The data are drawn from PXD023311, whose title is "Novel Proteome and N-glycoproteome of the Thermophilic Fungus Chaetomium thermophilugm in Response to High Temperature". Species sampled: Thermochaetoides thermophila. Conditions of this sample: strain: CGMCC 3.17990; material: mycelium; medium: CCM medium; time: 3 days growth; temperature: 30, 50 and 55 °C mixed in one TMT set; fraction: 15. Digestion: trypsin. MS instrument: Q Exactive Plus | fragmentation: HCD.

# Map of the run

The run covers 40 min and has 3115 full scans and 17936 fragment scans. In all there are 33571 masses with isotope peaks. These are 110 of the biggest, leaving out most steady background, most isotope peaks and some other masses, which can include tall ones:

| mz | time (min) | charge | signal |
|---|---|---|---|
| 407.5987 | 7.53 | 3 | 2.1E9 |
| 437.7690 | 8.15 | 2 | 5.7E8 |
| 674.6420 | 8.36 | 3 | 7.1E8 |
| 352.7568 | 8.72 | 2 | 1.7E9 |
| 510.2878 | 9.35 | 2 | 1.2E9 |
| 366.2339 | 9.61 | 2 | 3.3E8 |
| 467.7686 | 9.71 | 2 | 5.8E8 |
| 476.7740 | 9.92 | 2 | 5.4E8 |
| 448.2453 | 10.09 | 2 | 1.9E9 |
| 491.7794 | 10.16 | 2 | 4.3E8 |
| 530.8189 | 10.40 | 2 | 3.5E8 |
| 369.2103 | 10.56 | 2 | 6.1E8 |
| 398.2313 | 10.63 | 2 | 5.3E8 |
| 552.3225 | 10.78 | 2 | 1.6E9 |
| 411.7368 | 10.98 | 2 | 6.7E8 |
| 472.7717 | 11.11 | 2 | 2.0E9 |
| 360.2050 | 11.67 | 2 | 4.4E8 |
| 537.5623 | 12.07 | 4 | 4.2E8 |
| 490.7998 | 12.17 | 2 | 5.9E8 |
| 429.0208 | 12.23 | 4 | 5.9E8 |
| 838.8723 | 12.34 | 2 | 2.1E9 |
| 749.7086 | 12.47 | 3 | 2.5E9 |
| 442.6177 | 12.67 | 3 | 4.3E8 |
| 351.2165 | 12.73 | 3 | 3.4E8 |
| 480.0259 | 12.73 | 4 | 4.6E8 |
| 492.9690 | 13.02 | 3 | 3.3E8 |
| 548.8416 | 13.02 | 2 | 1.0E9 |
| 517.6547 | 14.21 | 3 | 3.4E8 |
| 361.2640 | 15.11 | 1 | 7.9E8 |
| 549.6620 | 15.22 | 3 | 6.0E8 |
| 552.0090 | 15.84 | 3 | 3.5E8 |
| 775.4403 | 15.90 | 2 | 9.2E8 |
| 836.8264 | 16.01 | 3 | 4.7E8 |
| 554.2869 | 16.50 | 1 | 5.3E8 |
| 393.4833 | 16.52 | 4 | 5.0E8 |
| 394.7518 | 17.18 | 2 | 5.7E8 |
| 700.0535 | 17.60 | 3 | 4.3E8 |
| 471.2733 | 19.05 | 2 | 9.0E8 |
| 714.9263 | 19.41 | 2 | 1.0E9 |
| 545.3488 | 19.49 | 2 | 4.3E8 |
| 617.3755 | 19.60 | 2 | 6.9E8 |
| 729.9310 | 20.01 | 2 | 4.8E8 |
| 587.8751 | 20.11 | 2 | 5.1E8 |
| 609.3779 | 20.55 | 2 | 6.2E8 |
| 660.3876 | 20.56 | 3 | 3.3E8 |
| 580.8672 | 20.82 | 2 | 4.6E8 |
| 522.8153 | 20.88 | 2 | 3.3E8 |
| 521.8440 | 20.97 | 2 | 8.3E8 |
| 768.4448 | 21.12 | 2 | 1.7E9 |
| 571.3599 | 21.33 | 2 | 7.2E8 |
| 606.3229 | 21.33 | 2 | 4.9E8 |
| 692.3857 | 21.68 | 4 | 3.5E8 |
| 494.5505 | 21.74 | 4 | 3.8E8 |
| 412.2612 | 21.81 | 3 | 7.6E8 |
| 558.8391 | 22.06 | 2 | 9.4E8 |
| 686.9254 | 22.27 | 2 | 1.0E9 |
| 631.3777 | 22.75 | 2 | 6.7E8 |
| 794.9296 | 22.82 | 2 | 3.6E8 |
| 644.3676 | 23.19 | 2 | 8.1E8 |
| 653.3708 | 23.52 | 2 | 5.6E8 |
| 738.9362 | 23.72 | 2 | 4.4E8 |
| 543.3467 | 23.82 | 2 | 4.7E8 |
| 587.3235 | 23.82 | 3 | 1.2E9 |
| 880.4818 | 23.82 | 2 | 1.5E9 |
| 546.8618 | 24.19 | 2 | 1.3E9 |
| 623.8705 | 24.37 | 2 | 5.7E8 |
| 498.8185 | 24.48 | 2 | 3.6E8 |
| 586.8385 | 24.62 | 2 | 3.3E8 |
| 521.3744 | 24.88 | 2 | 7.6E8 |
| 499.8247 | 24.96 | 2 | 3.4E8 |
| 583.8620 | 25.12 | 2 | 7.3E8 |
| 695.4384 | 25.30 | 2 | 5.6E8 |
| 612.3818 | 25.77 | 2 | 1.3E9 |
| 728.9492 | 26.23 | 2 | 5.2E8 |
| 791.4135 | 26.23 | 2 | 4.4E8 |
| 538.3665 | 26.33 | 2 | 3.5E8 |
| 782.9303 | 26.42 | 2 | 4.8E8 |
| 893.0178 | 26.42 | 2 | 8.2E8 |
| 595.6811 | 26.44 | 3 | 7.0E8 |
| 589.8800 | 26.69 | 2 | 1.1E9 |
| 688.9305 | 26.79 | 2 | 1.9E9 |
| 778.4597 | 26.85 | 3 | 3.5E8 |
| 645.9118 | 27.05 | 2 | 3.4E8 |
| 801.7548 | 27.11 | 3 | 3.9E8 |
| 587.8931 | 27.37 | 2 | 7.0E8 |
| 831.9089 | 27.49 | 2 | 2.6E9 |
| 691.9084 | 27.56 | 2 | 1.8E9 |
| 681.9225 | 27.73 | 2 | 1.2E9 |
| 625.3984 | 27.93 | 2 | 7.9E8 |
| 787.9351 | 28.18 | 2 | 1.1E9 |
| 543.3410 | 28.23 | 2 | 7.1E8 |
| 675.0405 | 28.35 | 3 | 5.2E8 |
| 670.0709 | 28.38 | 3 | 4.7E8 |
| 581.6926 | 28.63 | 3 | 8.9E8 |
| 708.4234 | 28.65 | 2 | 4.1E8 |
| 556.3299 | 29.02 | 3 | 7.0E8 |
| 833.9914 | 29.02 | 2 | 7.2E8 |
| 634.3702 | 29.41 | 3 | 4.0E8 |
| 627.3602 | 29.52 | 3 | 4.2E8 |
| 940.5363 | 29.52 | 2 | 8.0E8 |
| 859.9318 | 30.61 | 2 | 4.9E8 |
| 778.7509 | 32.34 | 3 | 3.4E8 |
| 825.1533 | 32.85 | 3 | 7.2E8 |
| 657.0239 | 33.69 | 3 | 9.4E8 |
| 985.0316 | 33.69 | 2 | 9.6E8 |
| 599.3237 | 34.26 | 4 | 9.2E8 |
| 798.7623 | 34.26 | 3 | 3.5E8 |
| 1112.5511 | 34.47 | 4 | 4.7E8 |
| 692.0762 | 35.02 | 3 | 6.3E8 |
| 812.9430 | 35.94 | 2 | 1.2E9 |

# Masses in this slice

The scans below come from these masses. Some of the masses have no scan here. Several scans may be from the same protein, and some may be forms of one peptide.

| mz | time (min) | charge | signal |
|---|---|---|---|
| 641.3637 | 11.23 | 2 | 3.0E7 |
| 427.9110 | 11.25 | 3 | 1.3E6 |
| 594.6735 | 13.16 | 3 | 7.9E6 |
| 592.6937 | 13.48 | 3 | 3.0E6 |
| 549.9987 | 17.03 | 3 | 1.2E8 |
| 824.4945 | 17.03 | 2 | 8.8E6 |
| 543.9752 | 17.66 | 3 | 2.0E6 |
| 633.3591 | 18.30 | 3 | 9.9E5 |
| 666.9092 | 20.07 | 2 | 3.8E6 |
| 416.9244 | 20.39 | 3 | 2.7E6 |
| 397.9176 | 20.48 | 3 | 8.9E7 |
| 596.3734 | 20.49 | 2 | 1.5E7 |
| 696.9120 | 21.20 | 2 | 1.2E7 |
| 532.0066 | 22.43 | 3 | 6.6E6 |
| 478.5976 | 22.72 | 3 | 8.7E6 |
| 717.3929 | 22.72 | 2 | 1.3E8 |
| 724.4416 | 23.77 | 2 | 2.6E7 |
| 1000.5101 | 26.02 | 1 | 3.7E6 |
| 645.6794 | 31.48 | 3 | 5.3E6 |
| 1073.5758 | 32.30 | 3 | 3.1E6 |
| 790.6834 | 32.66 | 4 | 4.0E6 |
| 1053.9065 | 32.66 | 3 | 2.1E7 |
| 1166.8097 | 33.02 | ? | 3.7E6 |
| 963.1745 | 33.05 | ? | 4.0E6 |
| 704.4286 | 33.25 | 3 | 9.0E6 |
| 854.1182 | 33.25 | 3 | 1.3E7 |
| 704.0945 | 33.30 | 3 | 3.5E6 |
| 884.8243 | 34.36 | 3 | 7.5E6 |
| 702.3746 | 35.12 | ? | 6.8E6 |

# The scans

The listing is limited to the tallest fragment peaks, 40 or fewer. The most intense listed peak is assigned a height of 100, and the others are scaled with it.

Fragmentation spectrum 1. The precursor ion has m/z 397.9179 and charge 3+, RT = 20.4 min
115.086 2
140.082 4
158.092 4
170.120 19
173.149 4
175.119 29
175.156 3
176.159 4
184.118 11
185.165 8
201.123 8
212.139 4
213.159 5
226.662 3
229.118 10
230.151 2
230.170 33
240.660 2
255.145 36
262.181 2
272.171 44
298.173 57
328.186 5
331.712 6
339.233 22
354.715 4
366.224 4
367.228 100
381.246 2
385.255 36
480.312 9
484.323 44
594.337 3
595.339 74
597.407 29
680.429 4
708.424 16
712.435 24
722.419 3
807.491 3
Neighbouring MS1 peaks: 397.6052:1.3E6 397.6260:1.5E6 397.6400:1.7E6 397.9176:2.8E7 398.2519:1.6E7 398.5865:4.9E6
Matched peaks: y1 175.119; y2 272.171; y3 385.255; y4 484.323; y5 597.407; y6 712.435; b1 367.228; b1²⁺ 184.118; b2 480.312; b2²⁺ 240.660; b3 595.339; b3²⁺ 298.173; b4 708.424; b4²⁺ 354.715; b5 807.491; y1-NH3 158.092; y2-NH3 255.145; a1 339.233; a4 680.429; internal LV-CO 185.165; internal ID-CO 201.123; internal LV 213.159; internal ID 229.118; internal DLV 328.186; whole tag 230.170
Call: (tmt)-HIDLVIPR
Estimated confidence: secure

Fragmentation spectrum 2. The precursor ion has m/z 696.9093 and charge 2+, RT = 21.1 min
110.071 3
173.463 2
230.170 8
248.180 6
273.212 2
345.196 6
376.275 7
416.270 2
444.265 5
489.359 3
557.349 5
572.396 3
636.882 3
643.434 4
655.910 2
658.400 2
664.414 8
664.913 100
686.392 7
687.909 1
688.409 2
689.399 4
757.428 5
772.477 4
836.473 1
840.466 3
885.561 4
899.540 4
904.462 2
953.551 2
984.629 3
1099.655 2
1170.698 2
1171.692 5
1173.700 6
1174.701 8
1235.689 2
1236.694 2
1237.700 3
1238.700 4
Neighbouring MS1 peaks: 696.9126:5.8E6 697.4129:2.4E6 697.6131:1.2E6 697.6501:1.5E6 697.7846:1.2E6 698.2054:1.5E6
Matched peaks: y1 376.275; y2 489.359; y5 836.473; b1 345.196; b2 444.265; b3 557.349; b4 686.392; b5 757.428; b6 904.462; y3-CH4SO 572.396; y4-CH4SO 643.434; y5-CH4SO 772.477; y6-CH4SO 885.561; y7-CH4SO 984.629; b6-CH4SO 840.466; b7-CH4SO 953.551; a2 416.270; a4 658.400; precursor-CH4SO²⁺ 664.913; precursor-H2O²⁺ 687.909; whole tag 230.170; precursor-H2O²⁺ iso1 688.409
Call: (tmt)-DVLEAM(ox)IK(tmt)
Estimated confidence: secure

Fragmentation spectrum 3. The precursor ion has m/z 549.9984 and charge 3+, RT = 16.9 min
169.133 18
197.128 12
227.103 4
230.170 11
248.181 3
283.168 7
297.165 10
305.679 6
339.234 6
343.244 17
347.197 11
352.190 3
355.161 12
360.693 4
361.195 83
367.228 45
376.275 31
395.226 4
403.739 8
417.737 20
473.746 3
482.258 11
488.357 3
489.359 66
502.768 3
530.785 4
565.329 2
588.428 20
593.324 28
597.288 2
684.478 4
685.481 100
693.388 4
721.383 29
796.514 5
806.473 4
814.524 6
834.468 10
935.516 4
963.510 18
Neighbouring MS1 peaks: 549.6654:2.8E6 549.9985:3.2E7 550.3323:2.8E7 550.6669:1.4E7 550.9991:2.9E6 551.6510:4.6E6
Matched peaks: y1 376.275; y2 489.359; y3 588.428; y4 685.481; y4²⁺ 343.244; y5 814.524; b1 367.228; b3 593.324; b3²⁺ 297.165; b4 721.383; b4²⁺ 361.195; b5 834.468; b5²⁺ 417.737; b6 963.510; b6²⁺ 482.258; b7²⁺ 530.785; y5-H2O 796.514; b4-H2O²⁺ 352.190; b6-NH3²⁺ 473.746; a1 339.234; a3 565.329; a4 693.388; a5 806.473; a6 935.516; internal PV-CO 169.133; internal PV 197.128; internal PE 227.103; internal PEQ 355.161; internal PEQLE 597.288; whole tag 230.170
Call: (tmt)-HPEQLEPVLK(tmt)
Estimated confidence: secure

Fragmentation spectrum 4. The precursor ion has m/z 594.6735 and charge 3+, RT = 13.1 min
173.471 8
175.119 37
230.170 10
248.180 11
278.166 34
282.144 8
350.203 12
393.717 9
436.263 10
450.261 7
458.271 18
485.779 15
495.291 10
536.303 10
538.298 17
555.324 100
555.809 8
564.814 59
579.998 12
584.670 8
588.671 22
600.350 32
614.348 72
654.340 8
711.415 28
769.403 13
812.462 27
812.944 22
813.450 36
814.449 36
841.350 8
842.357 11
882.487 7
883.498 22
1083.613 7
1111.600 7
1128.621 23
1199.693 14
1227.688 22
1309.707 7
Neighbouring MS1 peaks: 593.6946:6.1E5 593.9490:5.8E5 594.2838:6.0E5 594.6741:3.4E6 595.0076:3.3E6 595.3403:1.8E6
Matched peaks: y1 175.119; y4 458.271; y5 555.324; y5²⁺ 278.166; y7 711.415; y8 812.462; y9 883.498; y11 1083.613; y13 1309.707; b4²⁺ 350.203; b5²⁺ 393.717; b6²⁺ 450.261; b7²⁺ 485.779; b8²⁺ 536.303; b9 1128.621; b9²⁺ 564.814; b10 1227.688; b10²⁺ 614.348; y5-NH3 538.298; b5-NH3 769.403; b6-NH3 882.487; b9-NH3 1111.600; b9-H2O²⁺ 555.809; a10 1199.693; precursor-H2O³⁺ 588.671; internal PPS 282.144; whole tag 230.170
Call: (tmt)-SRPESLATGVPPSVR
Estimated confidence: secure

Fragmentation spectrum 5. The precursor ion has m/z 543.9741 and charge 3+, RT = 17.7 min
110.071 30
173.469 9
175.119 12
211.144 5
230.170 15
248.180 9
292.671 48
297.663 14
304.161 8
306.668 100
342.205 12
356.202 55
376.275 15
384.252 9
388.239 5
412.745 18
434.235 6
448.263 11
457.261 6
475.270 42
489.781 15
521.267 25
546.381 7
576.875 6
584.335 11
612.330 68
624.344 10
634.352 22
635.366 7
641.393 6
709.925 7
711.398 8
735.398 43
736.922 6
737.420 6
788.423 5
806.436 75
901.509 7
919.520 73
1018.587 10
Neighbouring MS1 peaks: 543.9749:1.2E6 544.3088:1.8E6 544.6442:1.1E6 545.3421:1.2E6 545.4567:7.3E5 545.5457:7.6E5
Matched peaks: y1 175.119; y4 434.235; y5 521.267; y6 634.352; y7 735.398; y8 806.436; y9 919.520; y10 1018.587; b2 388.239; b3 475.270; b4 612.330; b4²⁺ 306.668; b5 711.398; b5²⁺ 356.202; b6²⁺ 412.745; b7²⁺ 448.263; y8-H2O 788.423; y9-H2O 901.509; b3-H2O 457.261; b4-H2O²⁺ 297.663; b8-H2O²⁺ 489.781; a4 584.335; imm(H) 110.071; whole tag 230.170
Call: (tmt)-SASHVLATLSTSAR
Estimated confidence: secure

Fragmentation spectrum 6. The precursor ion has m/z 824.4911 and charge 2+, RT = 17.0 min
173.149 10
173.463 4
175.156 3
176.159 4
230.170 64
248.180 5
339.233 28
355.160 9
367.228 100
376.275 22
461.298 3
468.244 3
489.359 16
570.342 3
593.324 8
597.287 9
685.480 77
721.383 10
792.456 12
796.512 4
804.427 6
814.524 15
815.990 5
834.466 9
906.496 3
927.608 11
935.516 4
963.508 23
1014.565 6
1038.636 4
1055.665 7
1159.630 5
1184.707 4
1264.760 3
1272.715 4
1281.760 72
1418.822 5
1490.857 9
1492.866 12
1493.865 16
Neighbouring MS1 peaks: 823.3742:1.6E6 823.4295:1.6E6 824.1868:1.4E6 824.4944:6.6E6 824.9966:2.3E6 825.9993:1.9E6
Same neutral mass as scan 3, in a different charge state and at about the same time. Shared peaks include scan 3's b3, b4, b5, b6, y1, y2, y4 and y5.
Matched peaks: y1 376.275; y2 489.359; y4 685.480; y5 814.524; y6 927.608; y7 1055.665; y8 1184.707; y9 1281.760; b1 367.228; b3 593.324; b4 721.383; b5 834.466; b6 963.508; b8 1159.630; b9 1272.715; y5-H2O 796.512; y7-NH3 1038.636; a1 339.233; a6 935.516; internal PEQ 355.160; internal PEQL 468.244; internal PEQLE 597.287; whole tag 230.170
Call: (tmt)-HPEQLEPVLK(tmt)
Estimated confidence: secure

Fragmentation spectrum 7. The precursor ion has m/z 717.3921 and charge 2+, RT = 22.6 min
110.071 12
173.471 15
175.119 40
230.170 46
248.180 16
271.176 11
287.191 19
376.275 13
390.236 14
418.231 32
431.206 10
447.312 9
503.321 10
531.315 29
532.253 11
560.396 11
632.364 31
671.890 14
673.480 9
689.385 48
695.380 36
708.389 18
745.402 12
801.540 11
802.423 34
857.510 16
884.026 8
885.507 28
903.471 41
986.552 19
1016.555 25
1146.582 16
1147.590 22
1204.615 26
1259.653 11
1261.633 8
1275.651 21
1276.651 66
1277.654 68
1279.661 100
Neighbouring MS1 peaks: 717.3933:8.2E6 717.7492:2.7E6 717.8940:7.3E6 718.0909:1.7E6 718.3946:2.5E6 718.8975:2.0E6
Matched peaks: y1 175.119; y6 745.402; y7 802.423; y8 903.471; y9 1016.555; y10 1147.590; b1 287.191; b2 418.231; b3 531.315; b4 632.364; b5 689.385; b7 885.507; b8 986.552; b9 1146.582; y2-NH3 271.176; y3-NH3 431.206; y4-NH3 532.253; a2 390.236; a3 503.321; a7 857.510; precursor-H2O²⁺ 708.389; whole tag 230.170
Call: (tmt)-GMLTGPVTC(cam)LR
Estimated confidence: secure

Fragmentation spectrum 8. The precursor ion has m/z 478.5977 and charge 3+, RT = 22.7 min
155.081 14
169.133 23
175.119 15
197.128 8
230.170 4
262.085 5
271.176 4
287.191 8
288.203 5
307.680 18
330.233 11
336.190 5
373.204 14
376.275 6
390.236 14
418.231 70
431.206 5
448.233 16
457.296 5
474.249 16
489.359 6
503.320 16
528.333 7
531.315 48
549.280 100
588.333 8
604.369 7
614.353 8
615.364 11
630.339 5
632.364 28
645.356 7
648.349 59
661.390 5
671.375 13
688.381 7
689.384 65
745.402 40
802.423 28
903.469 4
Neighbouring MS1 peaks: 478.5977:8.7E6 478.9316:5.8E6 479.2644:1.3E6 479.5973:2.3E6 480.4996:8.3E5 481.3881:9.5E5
Same neutral mass as scan 7, at another charge and at about the same time. Recurring here: scan 7's b2, b3, b4, b5, y1, y6, y7 and y8.
Matched peaks: y1 175.119; y2 288.203; y3 448.233; y4 549.280; y5 648.349; y6 745.402; y6²⁺ 373.204; y7 802.423; y8 903.469; b1 287.191; b2 418.231; b3 531.315; b4 632.364; b5 689.384; y2-NH3 271.176; y3-NH3 431.206; y5-H2O 630.339; b4-H2O 614.353; b5-H2O 671.375; a2 390.236; a3 503.320; a4 604.369; a5 661.390; internal GP 155.081; internal PV-CO 169.133; internal PV 197.128; internal TC(cam) 262.085; whole tag 230.170
Call: (tmt)-GMLTGPVTC(cam)LR
Estimated confidence: secure

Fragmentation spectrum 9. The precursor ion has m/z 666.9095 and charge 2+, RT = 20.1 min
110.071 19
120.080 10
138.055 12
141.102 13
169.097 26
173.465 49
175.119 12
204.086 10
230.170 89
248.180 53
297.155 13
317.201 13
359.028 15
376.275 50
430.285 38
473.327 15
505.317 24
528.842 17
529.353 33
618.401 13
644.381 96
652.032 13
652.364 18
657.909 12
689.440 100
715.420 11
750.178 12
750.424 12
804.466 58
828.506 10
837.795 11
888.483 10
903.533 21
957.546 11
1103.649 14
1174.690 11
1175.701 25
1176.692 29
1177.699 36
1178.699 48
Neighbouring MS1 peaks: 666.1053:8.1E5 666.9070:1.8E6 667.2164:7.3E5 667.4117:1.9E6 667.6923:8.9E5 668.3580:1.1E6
Matched peaks: y1 376.275; y2 505.317; y3 618.401; y4 689.440; y5 804.466; y6 903.533; b1 317.201; b2 430.285; b3 529.353; b4 644.381; b5 715.420; b6 828.506; b7 957.546; precursor-H2O²⁺ 657.909; whole tag 230.170
Call: (tmt)-SLVN(deam)AIEK(tmt)
Estimated confidence: secure

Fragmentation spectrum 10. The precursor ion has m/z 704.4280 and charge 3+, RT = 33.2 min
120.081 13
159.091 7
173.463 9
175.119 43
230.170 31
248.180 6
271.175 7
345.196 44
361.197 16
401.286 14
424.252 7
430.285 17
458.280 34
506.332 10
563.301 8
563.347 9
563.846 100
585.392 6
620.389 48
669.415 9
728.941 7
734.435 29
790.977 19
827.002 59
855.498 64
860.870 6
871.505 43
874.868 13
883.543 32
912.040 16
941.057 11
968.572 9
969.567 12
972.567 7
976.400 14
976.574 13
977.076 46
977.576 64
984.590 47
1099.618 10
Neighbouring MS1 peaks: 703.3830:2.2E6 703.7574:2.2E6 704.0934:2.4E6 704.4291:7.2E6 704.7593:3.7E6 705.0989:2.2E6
Matched peaks: y1 175.119; y3 401.286; y7 871.505; y8 984.590; y9 1099.618; y10²⁺ 728.941; y12²⁺ 827.002; y13²⁺ 883.543; b1 345.196; b2 458.280; b5²⁺ 506.332; b6²⁺ 563.846; b7²⁺ 620.389; b9²⁺ 734.435; b10²⁺ 790.977; b11²⁺ 855.498; b12²⁺ 912.040; y2-NH3 271.175; a2 430.285; internal PVK(tmt)D 669.415; whole tag 230.170
Call: (tmt)-DIPVK(tmt)DLPMLEILR via the M+1 peak
Estimated confidence: secure

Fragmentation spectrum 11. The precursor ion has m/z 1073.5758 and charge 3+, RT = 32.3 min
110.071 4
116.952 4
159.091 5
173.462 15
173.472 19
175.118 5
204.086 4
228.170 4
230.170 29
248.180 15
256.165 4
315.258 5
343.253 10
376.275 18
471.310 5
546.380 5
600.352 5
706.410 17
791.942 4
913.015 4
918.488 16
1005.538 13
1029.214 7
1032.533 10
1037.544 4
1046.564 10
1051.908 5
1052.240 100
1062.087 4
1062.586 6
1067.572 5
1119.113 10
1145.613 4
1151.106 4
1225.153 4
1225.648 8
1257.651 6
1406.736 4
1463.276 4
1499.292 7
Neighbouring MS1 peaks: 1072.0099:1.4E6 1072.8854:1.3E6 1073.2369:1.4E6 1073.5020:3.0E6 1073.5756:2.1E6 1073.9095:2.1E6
Matched peaks: y1 376.275; y3 546.380; y4 706.410; y6 918.488; y7 1032.533; y8 1145.613; b1 343.253; b2 471.310; b3 600.352; b14²⁺ 1037.544; b16²⁺ 1151.106; a1 315.258; precursor-CH4SO³⁺ 1052.240; precursor-H2O³⁺ 1067.572; imm(W) 159.091; whole tag 230.170
Call: (tmt)-IQEM(ox)LQYLRPEQLWINPDC(cam)GLK(tmt)
Estimated confidence: probable

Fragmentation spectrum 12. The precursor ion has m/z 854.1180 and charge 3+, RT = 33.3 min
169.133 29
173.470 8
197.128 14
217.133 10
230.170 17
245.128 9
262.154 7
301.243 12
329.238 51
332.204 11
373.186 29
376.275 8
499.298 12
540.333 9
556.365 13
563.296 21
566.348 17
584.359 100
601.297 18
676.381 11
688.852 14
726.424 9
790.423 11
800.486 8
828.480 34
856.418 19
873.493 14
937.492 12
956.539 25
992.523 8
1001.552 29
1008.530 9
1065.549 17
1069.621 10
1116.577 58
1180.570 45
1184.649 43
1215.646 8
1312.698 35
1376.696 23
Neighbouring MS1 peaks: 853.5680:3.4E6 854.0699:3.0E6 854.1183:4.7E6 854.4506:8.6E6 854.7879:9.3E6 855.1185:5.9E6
Matched peaks: y5 563.296; y6 676.381; y7 790.423; y8 937.492; y9 1008.530; y10 1065.549; y11 1180.570; y13 1376.696; y13²⁺ 688.852; b1 329.238; b4 584.359; b6 828.480; b7 956.539; b8 1069.621; b9 1184.649; y4-NH3²⁺ 245.128; y5-CH4SO 499.298; y7-CH4SO 726.424; y8-CH4SO 873.493; y10-CH4SO 1001.552; y11-CH4SO 1116.577; y12-CH4SO 1215.646; y13-CH4SO 1312.698; b4-H2O 566.348; a1 301.243; a4 556.365; a6 800.486; internal PV-CO 169.133; internal PV 197.128; internal PFQ 373.186; internal PFQLD 601.297; whole tag 230.170
Call: (tmt)-VPGTPFQLDPVN(deam)GAFNIGAM(ox)IR
Estimated confidence: secure

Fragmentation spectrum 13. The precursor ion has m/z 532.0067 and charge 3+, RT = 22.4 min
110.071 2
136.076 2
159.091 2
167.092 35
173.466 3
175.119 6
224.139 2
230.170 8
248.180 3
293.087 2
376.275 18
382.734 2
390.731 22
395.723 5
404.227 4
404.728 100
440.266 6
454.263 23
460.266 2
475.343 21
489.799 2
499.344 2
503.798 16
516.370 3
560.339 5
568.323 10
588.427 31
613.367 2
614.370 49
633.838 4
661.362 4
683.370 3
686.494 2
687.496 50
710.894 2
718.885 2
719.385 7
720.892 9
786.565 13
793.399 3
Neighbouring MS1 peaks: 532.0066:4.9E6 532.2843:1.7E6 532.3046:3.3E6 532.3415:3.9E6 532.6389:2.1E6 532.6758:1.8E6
Matched peaks: y1 376.275; y2 475.343; y3 588.427; y4 687.496; y5 786.565; b3 499.344; b4 614.370; b5²⁺ 404.728; b6²⁺ 454.263; b7²⁺ 503.798; b8²⁺ 560.339; b5-H2O²⁺ 395.723; imm(H) 110.071; whole tag 230.170
Call: (tmt)-VGLDH(cam)VVLVK(tmt)
Estimated confidence: probable

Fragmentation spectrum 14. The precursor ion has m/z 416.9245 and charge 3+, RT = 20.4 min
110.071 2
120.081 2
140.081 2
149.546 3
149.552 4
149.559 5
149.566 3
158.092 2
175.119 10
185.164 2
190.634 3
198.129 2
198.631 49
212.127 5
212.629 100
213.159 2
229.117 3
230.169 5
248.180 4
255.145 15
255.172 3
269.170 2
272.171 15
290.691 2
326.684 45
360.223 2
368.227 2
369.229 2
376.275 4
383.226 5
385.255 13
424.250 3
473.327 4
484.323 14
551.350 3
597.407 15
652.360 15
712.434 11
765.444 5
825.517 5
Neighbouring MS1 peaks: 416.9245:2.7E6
Against scan 1, the neutral mass is about 57.02 Da heavier. Shared peaks include scan 1's y1, y2, y3, y4, y5 and y6. Shifted by that mass, divided by the ion's charge: that scan's b1 to 424.250, b1²⁺ to 212.629, b2²⁺ to 269.170, b3 to 652.360, b3²⁺ to 326.684.
Matched peaks: y1 175.119; y2 272.171; y3 385.255; y4 484.323; y5 597.407; y6 712.434; y7 825.517; b1 424.250; b1²⁺ 212.629; b2²⁺ 269.170; b3 652.360; b3²⁺ 326.684; b4 765.444; b4²⁺ 383.226; y1-NH3 158.092; y2-NH3 255.145; y3-NH3 368.227; y5-NH3²⁺ 290.691; internal LV-CO 185.164; internal LV 213.159; internal ID 229.117; imm(H) 110.071; whole tag 230.169
Call: (tmt)-H(cam)IDLVIPR
Estimated confidence: probable

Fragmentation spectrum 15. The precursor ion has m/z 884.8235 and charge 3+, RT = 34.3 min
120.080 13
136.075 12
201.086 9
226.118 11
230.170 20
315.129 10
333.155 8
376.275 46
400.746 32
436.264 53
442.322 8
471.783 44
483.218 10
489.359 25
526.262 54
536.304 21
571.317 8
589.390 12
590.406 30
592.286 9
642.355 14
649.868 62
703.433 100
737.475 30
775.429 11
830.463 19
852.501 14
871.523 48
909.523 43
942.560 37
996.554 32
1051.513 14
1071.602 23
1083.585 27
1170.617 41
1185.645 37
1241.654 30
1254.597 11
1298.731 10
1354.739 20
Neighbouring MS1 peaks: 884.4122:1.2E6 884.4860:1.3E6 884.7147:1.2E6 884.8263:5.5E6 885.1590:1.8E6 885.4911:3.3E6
Matched peaks: y1 376.275; y2 489.359; y3 590.406; y4 737.475; y5 852.501; y6 909.523; y7 996.554; y8 1083.585; y9 1170.617; y10 1241.654; y11 1354.739; b2 442.322; b3 589.390; b4 703.433; b6 871.523; b7 942.560; b8 1071.602; b9 1185.645; b10 1298.731; internal AE 201.086; internal AEN 315.129; internal PAAEN 483.218; imm(F) 120.080; whole tag 230.170
Call: (tmt)-VLFNPAAENILASSSGDFTLK(tmt)
Estimated confidence: secure

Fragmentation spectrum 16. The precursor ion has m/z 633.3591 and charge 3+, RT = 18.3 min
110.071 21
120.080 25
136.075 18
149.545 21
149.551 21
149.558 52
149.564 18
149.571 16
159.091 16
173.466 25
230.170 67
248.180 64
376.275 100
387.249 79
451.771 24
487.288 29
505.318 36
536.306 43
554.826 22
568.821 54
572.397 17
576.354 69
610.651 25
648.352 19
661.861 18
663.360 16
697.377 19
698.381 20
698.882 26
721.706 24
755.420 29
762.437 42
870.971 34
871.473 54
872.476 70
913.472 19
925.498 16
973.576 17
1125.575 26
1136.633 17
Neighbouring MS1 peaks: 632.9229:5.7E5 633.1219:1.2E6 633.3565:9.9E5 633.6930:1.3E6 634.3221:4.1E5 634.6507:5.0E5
Matched peaks: y1 376.275; y2 505.318; y3 576.354; y4 762.437; y5 925.498; y7 1125.575; b3²⁺ 387.249; b4²⁺ 451.771; b5 973.576; b5²⁺ 487.288; b6 1136.633; b6²⁺ 568.821; b7²⁺ 661.861; b8²⁺ 697.377; imm(Y) 136.075; imm(W) 159.091; whole tag 230.170
Call: (tmt)-K(tmt)AN(deam)EAYWAEK(tmt)
Estimated confidence: secure

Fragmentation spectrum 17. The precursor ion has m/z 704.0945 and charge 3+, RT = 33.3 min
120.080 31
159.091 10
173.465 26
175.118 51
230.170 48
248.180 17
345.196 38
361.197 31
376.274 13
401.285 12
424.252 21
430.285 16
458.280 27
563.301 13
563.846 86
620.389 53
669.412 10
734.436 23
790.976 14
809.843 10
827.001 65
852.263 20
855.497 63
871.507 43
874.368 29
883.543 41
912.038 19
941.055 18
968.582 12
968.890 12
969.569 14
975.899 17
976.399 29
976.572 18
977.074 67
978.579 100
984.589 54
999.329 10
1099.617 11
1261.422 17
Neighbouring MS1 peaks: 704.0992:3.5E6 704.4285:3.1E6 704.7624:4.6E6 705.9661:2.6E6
Matched peaks: y1 175.118; y3 401.285; y7 871.507; y8 984.589; y9 1099.617; y12²⁺ 827.001; y13²⁺ 883.543; b1 345.196; b2 458.280; b6²⁺ 563.846; b7²⁺ 620.389; b9²⁺ 734.436; b10²⁺ 790.976; b11²⁺ 855.497; b12²⁺ 912.038; b13²⁺ 968.582; a2 430.285; internal PVK(tmt)D 669.412; whole tag 230.170
Call: (tmt)-DIPVK(tmt)DLPMLEILR
Estimated confidence: secure

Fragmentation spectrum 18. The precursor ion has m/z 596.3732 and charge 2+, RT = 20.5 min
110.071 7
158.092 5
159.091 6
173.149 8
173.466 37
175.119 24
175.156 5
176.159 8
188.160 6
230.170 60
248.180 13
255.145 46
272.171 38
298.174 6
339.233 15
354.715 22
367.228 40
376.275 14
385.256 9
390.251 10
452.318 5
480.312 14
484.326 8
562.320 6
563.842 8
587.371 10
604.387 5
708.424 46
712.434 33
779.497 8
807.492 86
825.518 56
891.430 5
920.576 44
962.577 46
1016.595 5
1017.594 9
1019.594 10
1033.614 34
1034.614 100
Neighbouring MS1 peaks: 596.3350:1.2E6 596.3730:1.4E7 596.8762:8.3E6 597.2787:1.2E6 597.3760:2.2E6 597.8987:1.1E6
Same neutral mass as scan 1, at another charge and at about the same time. The peaks in common include that scan's b4, b4²⁺, b5, y1, y2, y3, y4 and y6.
Matched peaks: y1 175.119; y2 272.171; y3 385.256; y4 484.326; y6 712.434; y7 825.518; b1 367.228; b2 480.312; b4 708.424; b4²⁺ 354.715; b5 807.492; b6 920.576; y1-NH3 158.092; y2-NH3 255.145; a1 339.233; a2 452.318; a5 779.497; precursor-H2O²⁺ 587.371; imm(H) 110.071; whole tag 230.170
Call: (tmt)-HIDLVIPR
Estimated confidence: secure

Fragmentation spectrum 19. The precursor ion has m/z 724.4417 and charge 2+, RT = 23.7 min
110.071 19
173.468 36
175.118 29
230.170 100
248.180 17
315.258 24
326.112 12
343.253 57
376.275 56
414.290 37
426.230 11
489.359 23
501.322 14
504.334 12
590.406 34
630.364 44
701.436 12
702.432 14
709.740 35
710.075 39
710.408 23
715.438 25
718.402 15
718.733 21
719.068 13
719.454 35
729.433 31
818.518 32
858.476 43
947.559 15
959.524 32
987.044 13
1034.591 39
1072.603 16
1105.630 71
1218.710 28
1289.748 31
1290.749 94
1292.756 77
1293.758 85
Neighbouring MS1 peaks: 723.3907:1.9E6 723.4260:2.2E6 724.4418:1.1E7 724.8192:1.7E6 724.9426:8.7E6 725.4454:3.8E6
Matched peaks: y1 376.275; y2 489.359; y3 590.406; y4 719.454; y5 818.518; y6 947.559; y7 1034.591; y8 1105.630; b1 343.253; b2 414.290; b3 501.322; b4 630.364; b5 729.433; b6 858.476; b7 959.524; b8 1072.603; y4-H2O 701.436; a1 315.258; precursor-H2O²⁺ 715.438; whole tag 230.170
Call: (tmt)-LASEVETLK(tmt)
Estimated confidence: secure

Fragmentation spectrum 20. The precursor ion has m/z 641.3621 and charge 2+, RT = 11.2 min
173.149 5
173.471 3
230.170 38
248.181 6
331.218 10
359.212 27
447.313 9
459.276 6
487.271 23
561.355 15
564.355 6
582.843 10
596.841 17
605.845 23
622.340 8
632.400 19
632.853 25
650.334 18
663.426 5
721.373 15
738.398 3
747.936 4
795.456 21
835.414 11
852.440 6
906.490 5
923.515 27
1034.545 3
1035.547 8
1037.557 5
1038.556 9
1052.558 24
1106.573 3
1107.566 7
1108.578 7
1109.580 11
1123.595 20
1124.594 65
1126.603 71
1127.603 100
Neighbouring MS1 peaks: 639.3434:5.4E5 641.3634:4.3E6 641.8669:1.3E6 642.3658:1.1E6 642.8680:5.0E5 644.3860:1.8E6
Matched peaks: y2 447.313; y3 561.355; y5 795.456; y6 923.515; b1 359.212; b2 487.271; b3 650.334; b4 721.373; b5 835.414; b6²⁺ 596.841; y6-NH3 906.490; a1 331.218; a2 459.276; a3 622.340; precursor-NH3²⁺ 632.853; whole tag 230.170
Call: (tmt)-EQYANK(tmt)A
Estimated confidence: secure

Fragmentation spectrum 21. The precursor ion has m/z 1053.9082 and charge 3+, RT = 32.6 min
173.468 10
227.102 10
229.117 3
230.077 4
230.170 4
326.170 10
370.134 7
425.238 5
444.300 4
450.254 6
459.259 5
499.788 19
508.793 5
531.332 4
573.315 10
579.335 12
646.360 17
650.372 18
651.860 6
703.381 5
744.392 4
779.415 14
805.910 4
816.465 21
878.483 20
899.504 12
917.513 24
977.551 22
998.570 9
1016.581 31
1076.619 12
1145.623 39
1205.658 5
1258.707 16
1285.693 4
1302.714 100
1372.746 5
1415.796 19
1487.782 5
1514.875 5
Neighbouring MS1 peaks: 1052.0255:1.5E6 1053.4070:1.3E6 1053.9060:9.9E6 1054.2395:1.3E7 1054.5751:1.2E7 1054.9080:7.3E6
Matched peaks: y5 579.335; y6 650.372; y7 779.415; y8 878.483; y9 977.551; y10 1076.619; y11 1205.658; y12 1302.714; y12²⁺ 651.860; y13 1415.796; y14 1514.875; b2 444.300; b3 531.332; b4 646.360; b5 703.381; b6 816.465; b7 917.513; b8 1016.581; b9 1145.623; b10 1258.707; b11 1372.746; b12 1487.782; y12-NH3 1285.693; b7-H2O 899.504; b8-H2O 998.570; internal PE 227.102; internal VE 229.117; internal ND 230.077; internal PEV 326.170; internal PEVV 425.238; whole tag 230.170
Call: (tmt)-TISN(deam)GLTVELNDGTVLPEVVVEAPLGHR
Estimated confidence: secure

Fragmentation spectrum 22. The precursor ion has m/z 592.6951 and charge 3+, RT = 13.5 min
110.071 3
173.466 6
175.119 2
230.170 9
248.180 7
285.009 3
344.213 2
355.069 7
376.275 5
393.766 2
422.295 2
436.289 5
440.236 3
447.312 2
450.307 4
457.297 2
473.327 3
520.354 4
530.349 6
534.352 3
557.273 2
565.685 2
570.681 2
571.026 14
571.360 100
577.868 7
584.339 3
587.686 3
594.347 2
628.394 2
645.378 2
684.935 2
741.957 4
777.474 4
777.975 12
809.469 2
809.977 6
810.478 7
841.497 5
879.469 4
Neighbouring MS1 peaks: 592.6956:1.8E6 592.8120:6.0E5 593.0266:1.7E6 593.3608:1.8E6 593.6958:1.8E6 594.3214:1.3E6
Matched peaks: y1 376.275; y2 447.312; y3 594.347; b1 344.213; b2 457.297; b4²⁺ 436.289; b6²⁺ 534.352; y3-CH4SO 530.349; y4-CH4SO 645.378; y6-CH4SO 841.497; precursor-CH4SO³⁺ 571.360; whole tag 230.170
Call: (tmt)-NLGK(tmt)PVDM(ox)AK(tmt)
Estimated confidence: probable

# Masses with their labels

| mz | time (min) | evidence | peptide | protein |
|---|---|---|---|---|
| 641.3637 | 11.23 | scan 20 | (tmt)-EQYANK(tmt)A | 5-methyltetrahydropteroyltriglutamate--homocysteine S-methyltransferase (G0S4R4) |
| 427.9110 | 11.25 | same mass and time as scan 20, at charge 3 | (tmt)-EQYANK(tmt)A | 5-methyltetrahydropteroyltriglutamate--homocysteine S-methyltransferase (G0S4R4) |
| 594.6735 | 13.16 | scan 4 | (tmt)-SRPESLATGVPPSVR | Coronin (G0SFI7) |
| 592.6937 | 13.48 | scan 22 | (tmt)-NLGK(tmt)PVDM(ox)AK(tmt) | Imidazole glycerol phosphate synthase hisHF (G0S9Y8) |
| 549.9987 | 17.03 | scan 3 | (tmt)-HPEQLEPVLK(tmt) | 5-methyltetrahydropteroyltriglutamate--homocysteine S-methyltransferase (G0S4R4) |
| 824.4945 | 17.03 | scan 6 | (tmt)-HPEQLEPVLK(tmt) | 5-methyltetrahydropteroyltriglutamate--homocysteine S-methyltransferase (G0S4R4) |
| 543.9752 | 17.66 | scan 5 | (tmt)-SASHVLATLSTSAR | glutamate-5-semialdehyde dehydrogenase (G0SDE5) |
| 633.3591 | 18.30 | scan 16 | (tmt)-K(tmt)AN(deam)EAYWAEK(tmt) | 5-methyltetrahydropteroyltriglutamate--homocysteine S-methyltransferase (G0S4R4) |
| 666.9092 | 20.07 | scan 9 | (tmt)-SLVN(deam)AIEK(tmt) | Imidazole glycerol phosphate synthase hisHF (G0S9Y8) |
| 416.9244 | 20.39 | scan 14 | (tmt)-H(cam)IDLVIPR | glutamate-5-semialdehyde dehydrogenase (G0SDE5) |
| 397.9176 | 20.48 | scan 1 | (tmt)-HIDLVIPR | glutamate-5-semialdehyde dehydrogenase (G0SDE5) |
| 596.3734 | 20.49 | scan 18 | (tmt)-HIDLVIPR | glutamate-5-semialdehyde dehydrogenase (G0SDE5) |
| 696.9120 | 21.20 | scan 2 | (tmt)-DVLEAM(ox)IK(tmt) | 2-methylcitrate dehydratase-like protein (G0S1D1) |
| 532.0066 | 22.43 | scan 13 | (tmt)-VGLDH(cam)VVLVK(tmt) | 2-methylcitrate dehydratase-like protein (G0S1D1) |
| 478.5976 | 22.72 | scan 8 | (tmt)-GMLTGPVTC(cam)LR | 5-methyltetrahydropteroyltriglutamate--homocysteine S-methyltransferase (G0S4R4) |
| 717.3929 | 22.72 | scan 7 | (tmt)-GMLTGPVTC(cam)LR | 5-methyltetrahydropteroyltriglutamate--homocysteine S-methyltransferase (G0S4R4) |
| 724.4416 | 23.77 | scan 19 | (tmt)-LASEVETLK(tmt) | Coronin (G0SFI7) |
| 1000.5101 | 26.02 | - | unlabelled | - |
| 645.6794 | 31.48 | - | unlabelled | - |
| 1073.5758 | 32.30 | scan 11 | (tmt)-IQEM(ox)LQYLRPEQLWINPDC(cam)GLK(tmt) | 5-methyltetrahydropteroyltriglutamate--homocysteine S-methyltransferase (G0S4R4) |
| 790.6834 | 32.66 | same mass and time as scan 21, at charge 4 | (tmt)-TISN(deam)GLTVELNDGTVLPEVVVEAPLGHR | 2-methylcitrate dehydratase-like protein (G0S1D1) |
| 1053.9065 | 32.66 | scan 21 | (tmt)-TISN(deam)GLTVELNDGTVLPEVVVEAPLGHR | 2-methylcitrate dehydratase-like protein (G0S1D1) |
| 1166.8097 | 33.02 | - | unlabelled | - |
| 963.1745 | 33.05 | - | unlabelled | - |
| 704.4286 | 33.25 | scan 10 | (tmt)-DIPVK(tmt)DLPMLEILR via the M+1 peak | Imidazole glycerol phosphate synthase hisHF (G0S9Y8) |
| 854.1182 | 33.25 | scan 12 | (tmt)-VPGTPFQLDPVN(deam)GAFNIGAM(ox)IR | 2-methylcitrate dehydratase-like protein (G0S1D1) |
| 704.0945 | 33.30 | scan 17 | (tmt)-DIPVK(tmt)DLPMLEILR | Imidazole glycerol phosphate synthase hisHF (G0S9Y8) |
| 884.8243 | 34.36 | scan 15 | (tmt)-VLFNPAAENILASSSGDFTLK(tmt) | Coronin (G0SFI7) |
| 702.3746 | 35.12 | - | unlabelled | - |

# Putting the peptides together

- Scans 1, 5, 14 and 18: 2 peptides of glutamate-5-semialdehyde dehydrogenase (CTHT_0051500, G0SDE5, Chaetomium thermophilum). These scans cover residues 17-30 and 202-209 of its 447 residues.
- Scans 2, 12, 13 and 21: 4 peptides of 2-methylcitrate dehydratase-like protein (CTHT_0013170, G0S1D1, Chaetomium thermophilum). These scans cover residues 145-166, 216-223, 240-249 and 478-505 of its 566 residues.
- Scans 3, 6, 7, 8, 11, 16 and 20: 5 peptides of 5-methyltetrahydropteroyltriglutamate--homocysteine S-methyltransferase (CTHT_0023250, G0S4R4, Chaetomium thermophilum). These scans cover residues 20-29, 274-283, 560-570, 719-740 and 763-769 of its 769 residues.
- Scans 4, 15 and 19: 3 peptides of Coronin (CTHT_0070970, G0SFI7, Chaetomium thermophilum). These scans cover residues 143-163, 520-534 and 615-623 of its 653 residues.
- Scans 9, 10, 17 and 22: 3 peptides of Imidazole glycerol phosphate synthase hisHF (CTHT_0040360, G0S9Y8, Chaetomium thermophilum). These scans cover residues 16-23, 273-282 and 302-315 of its 552 residues.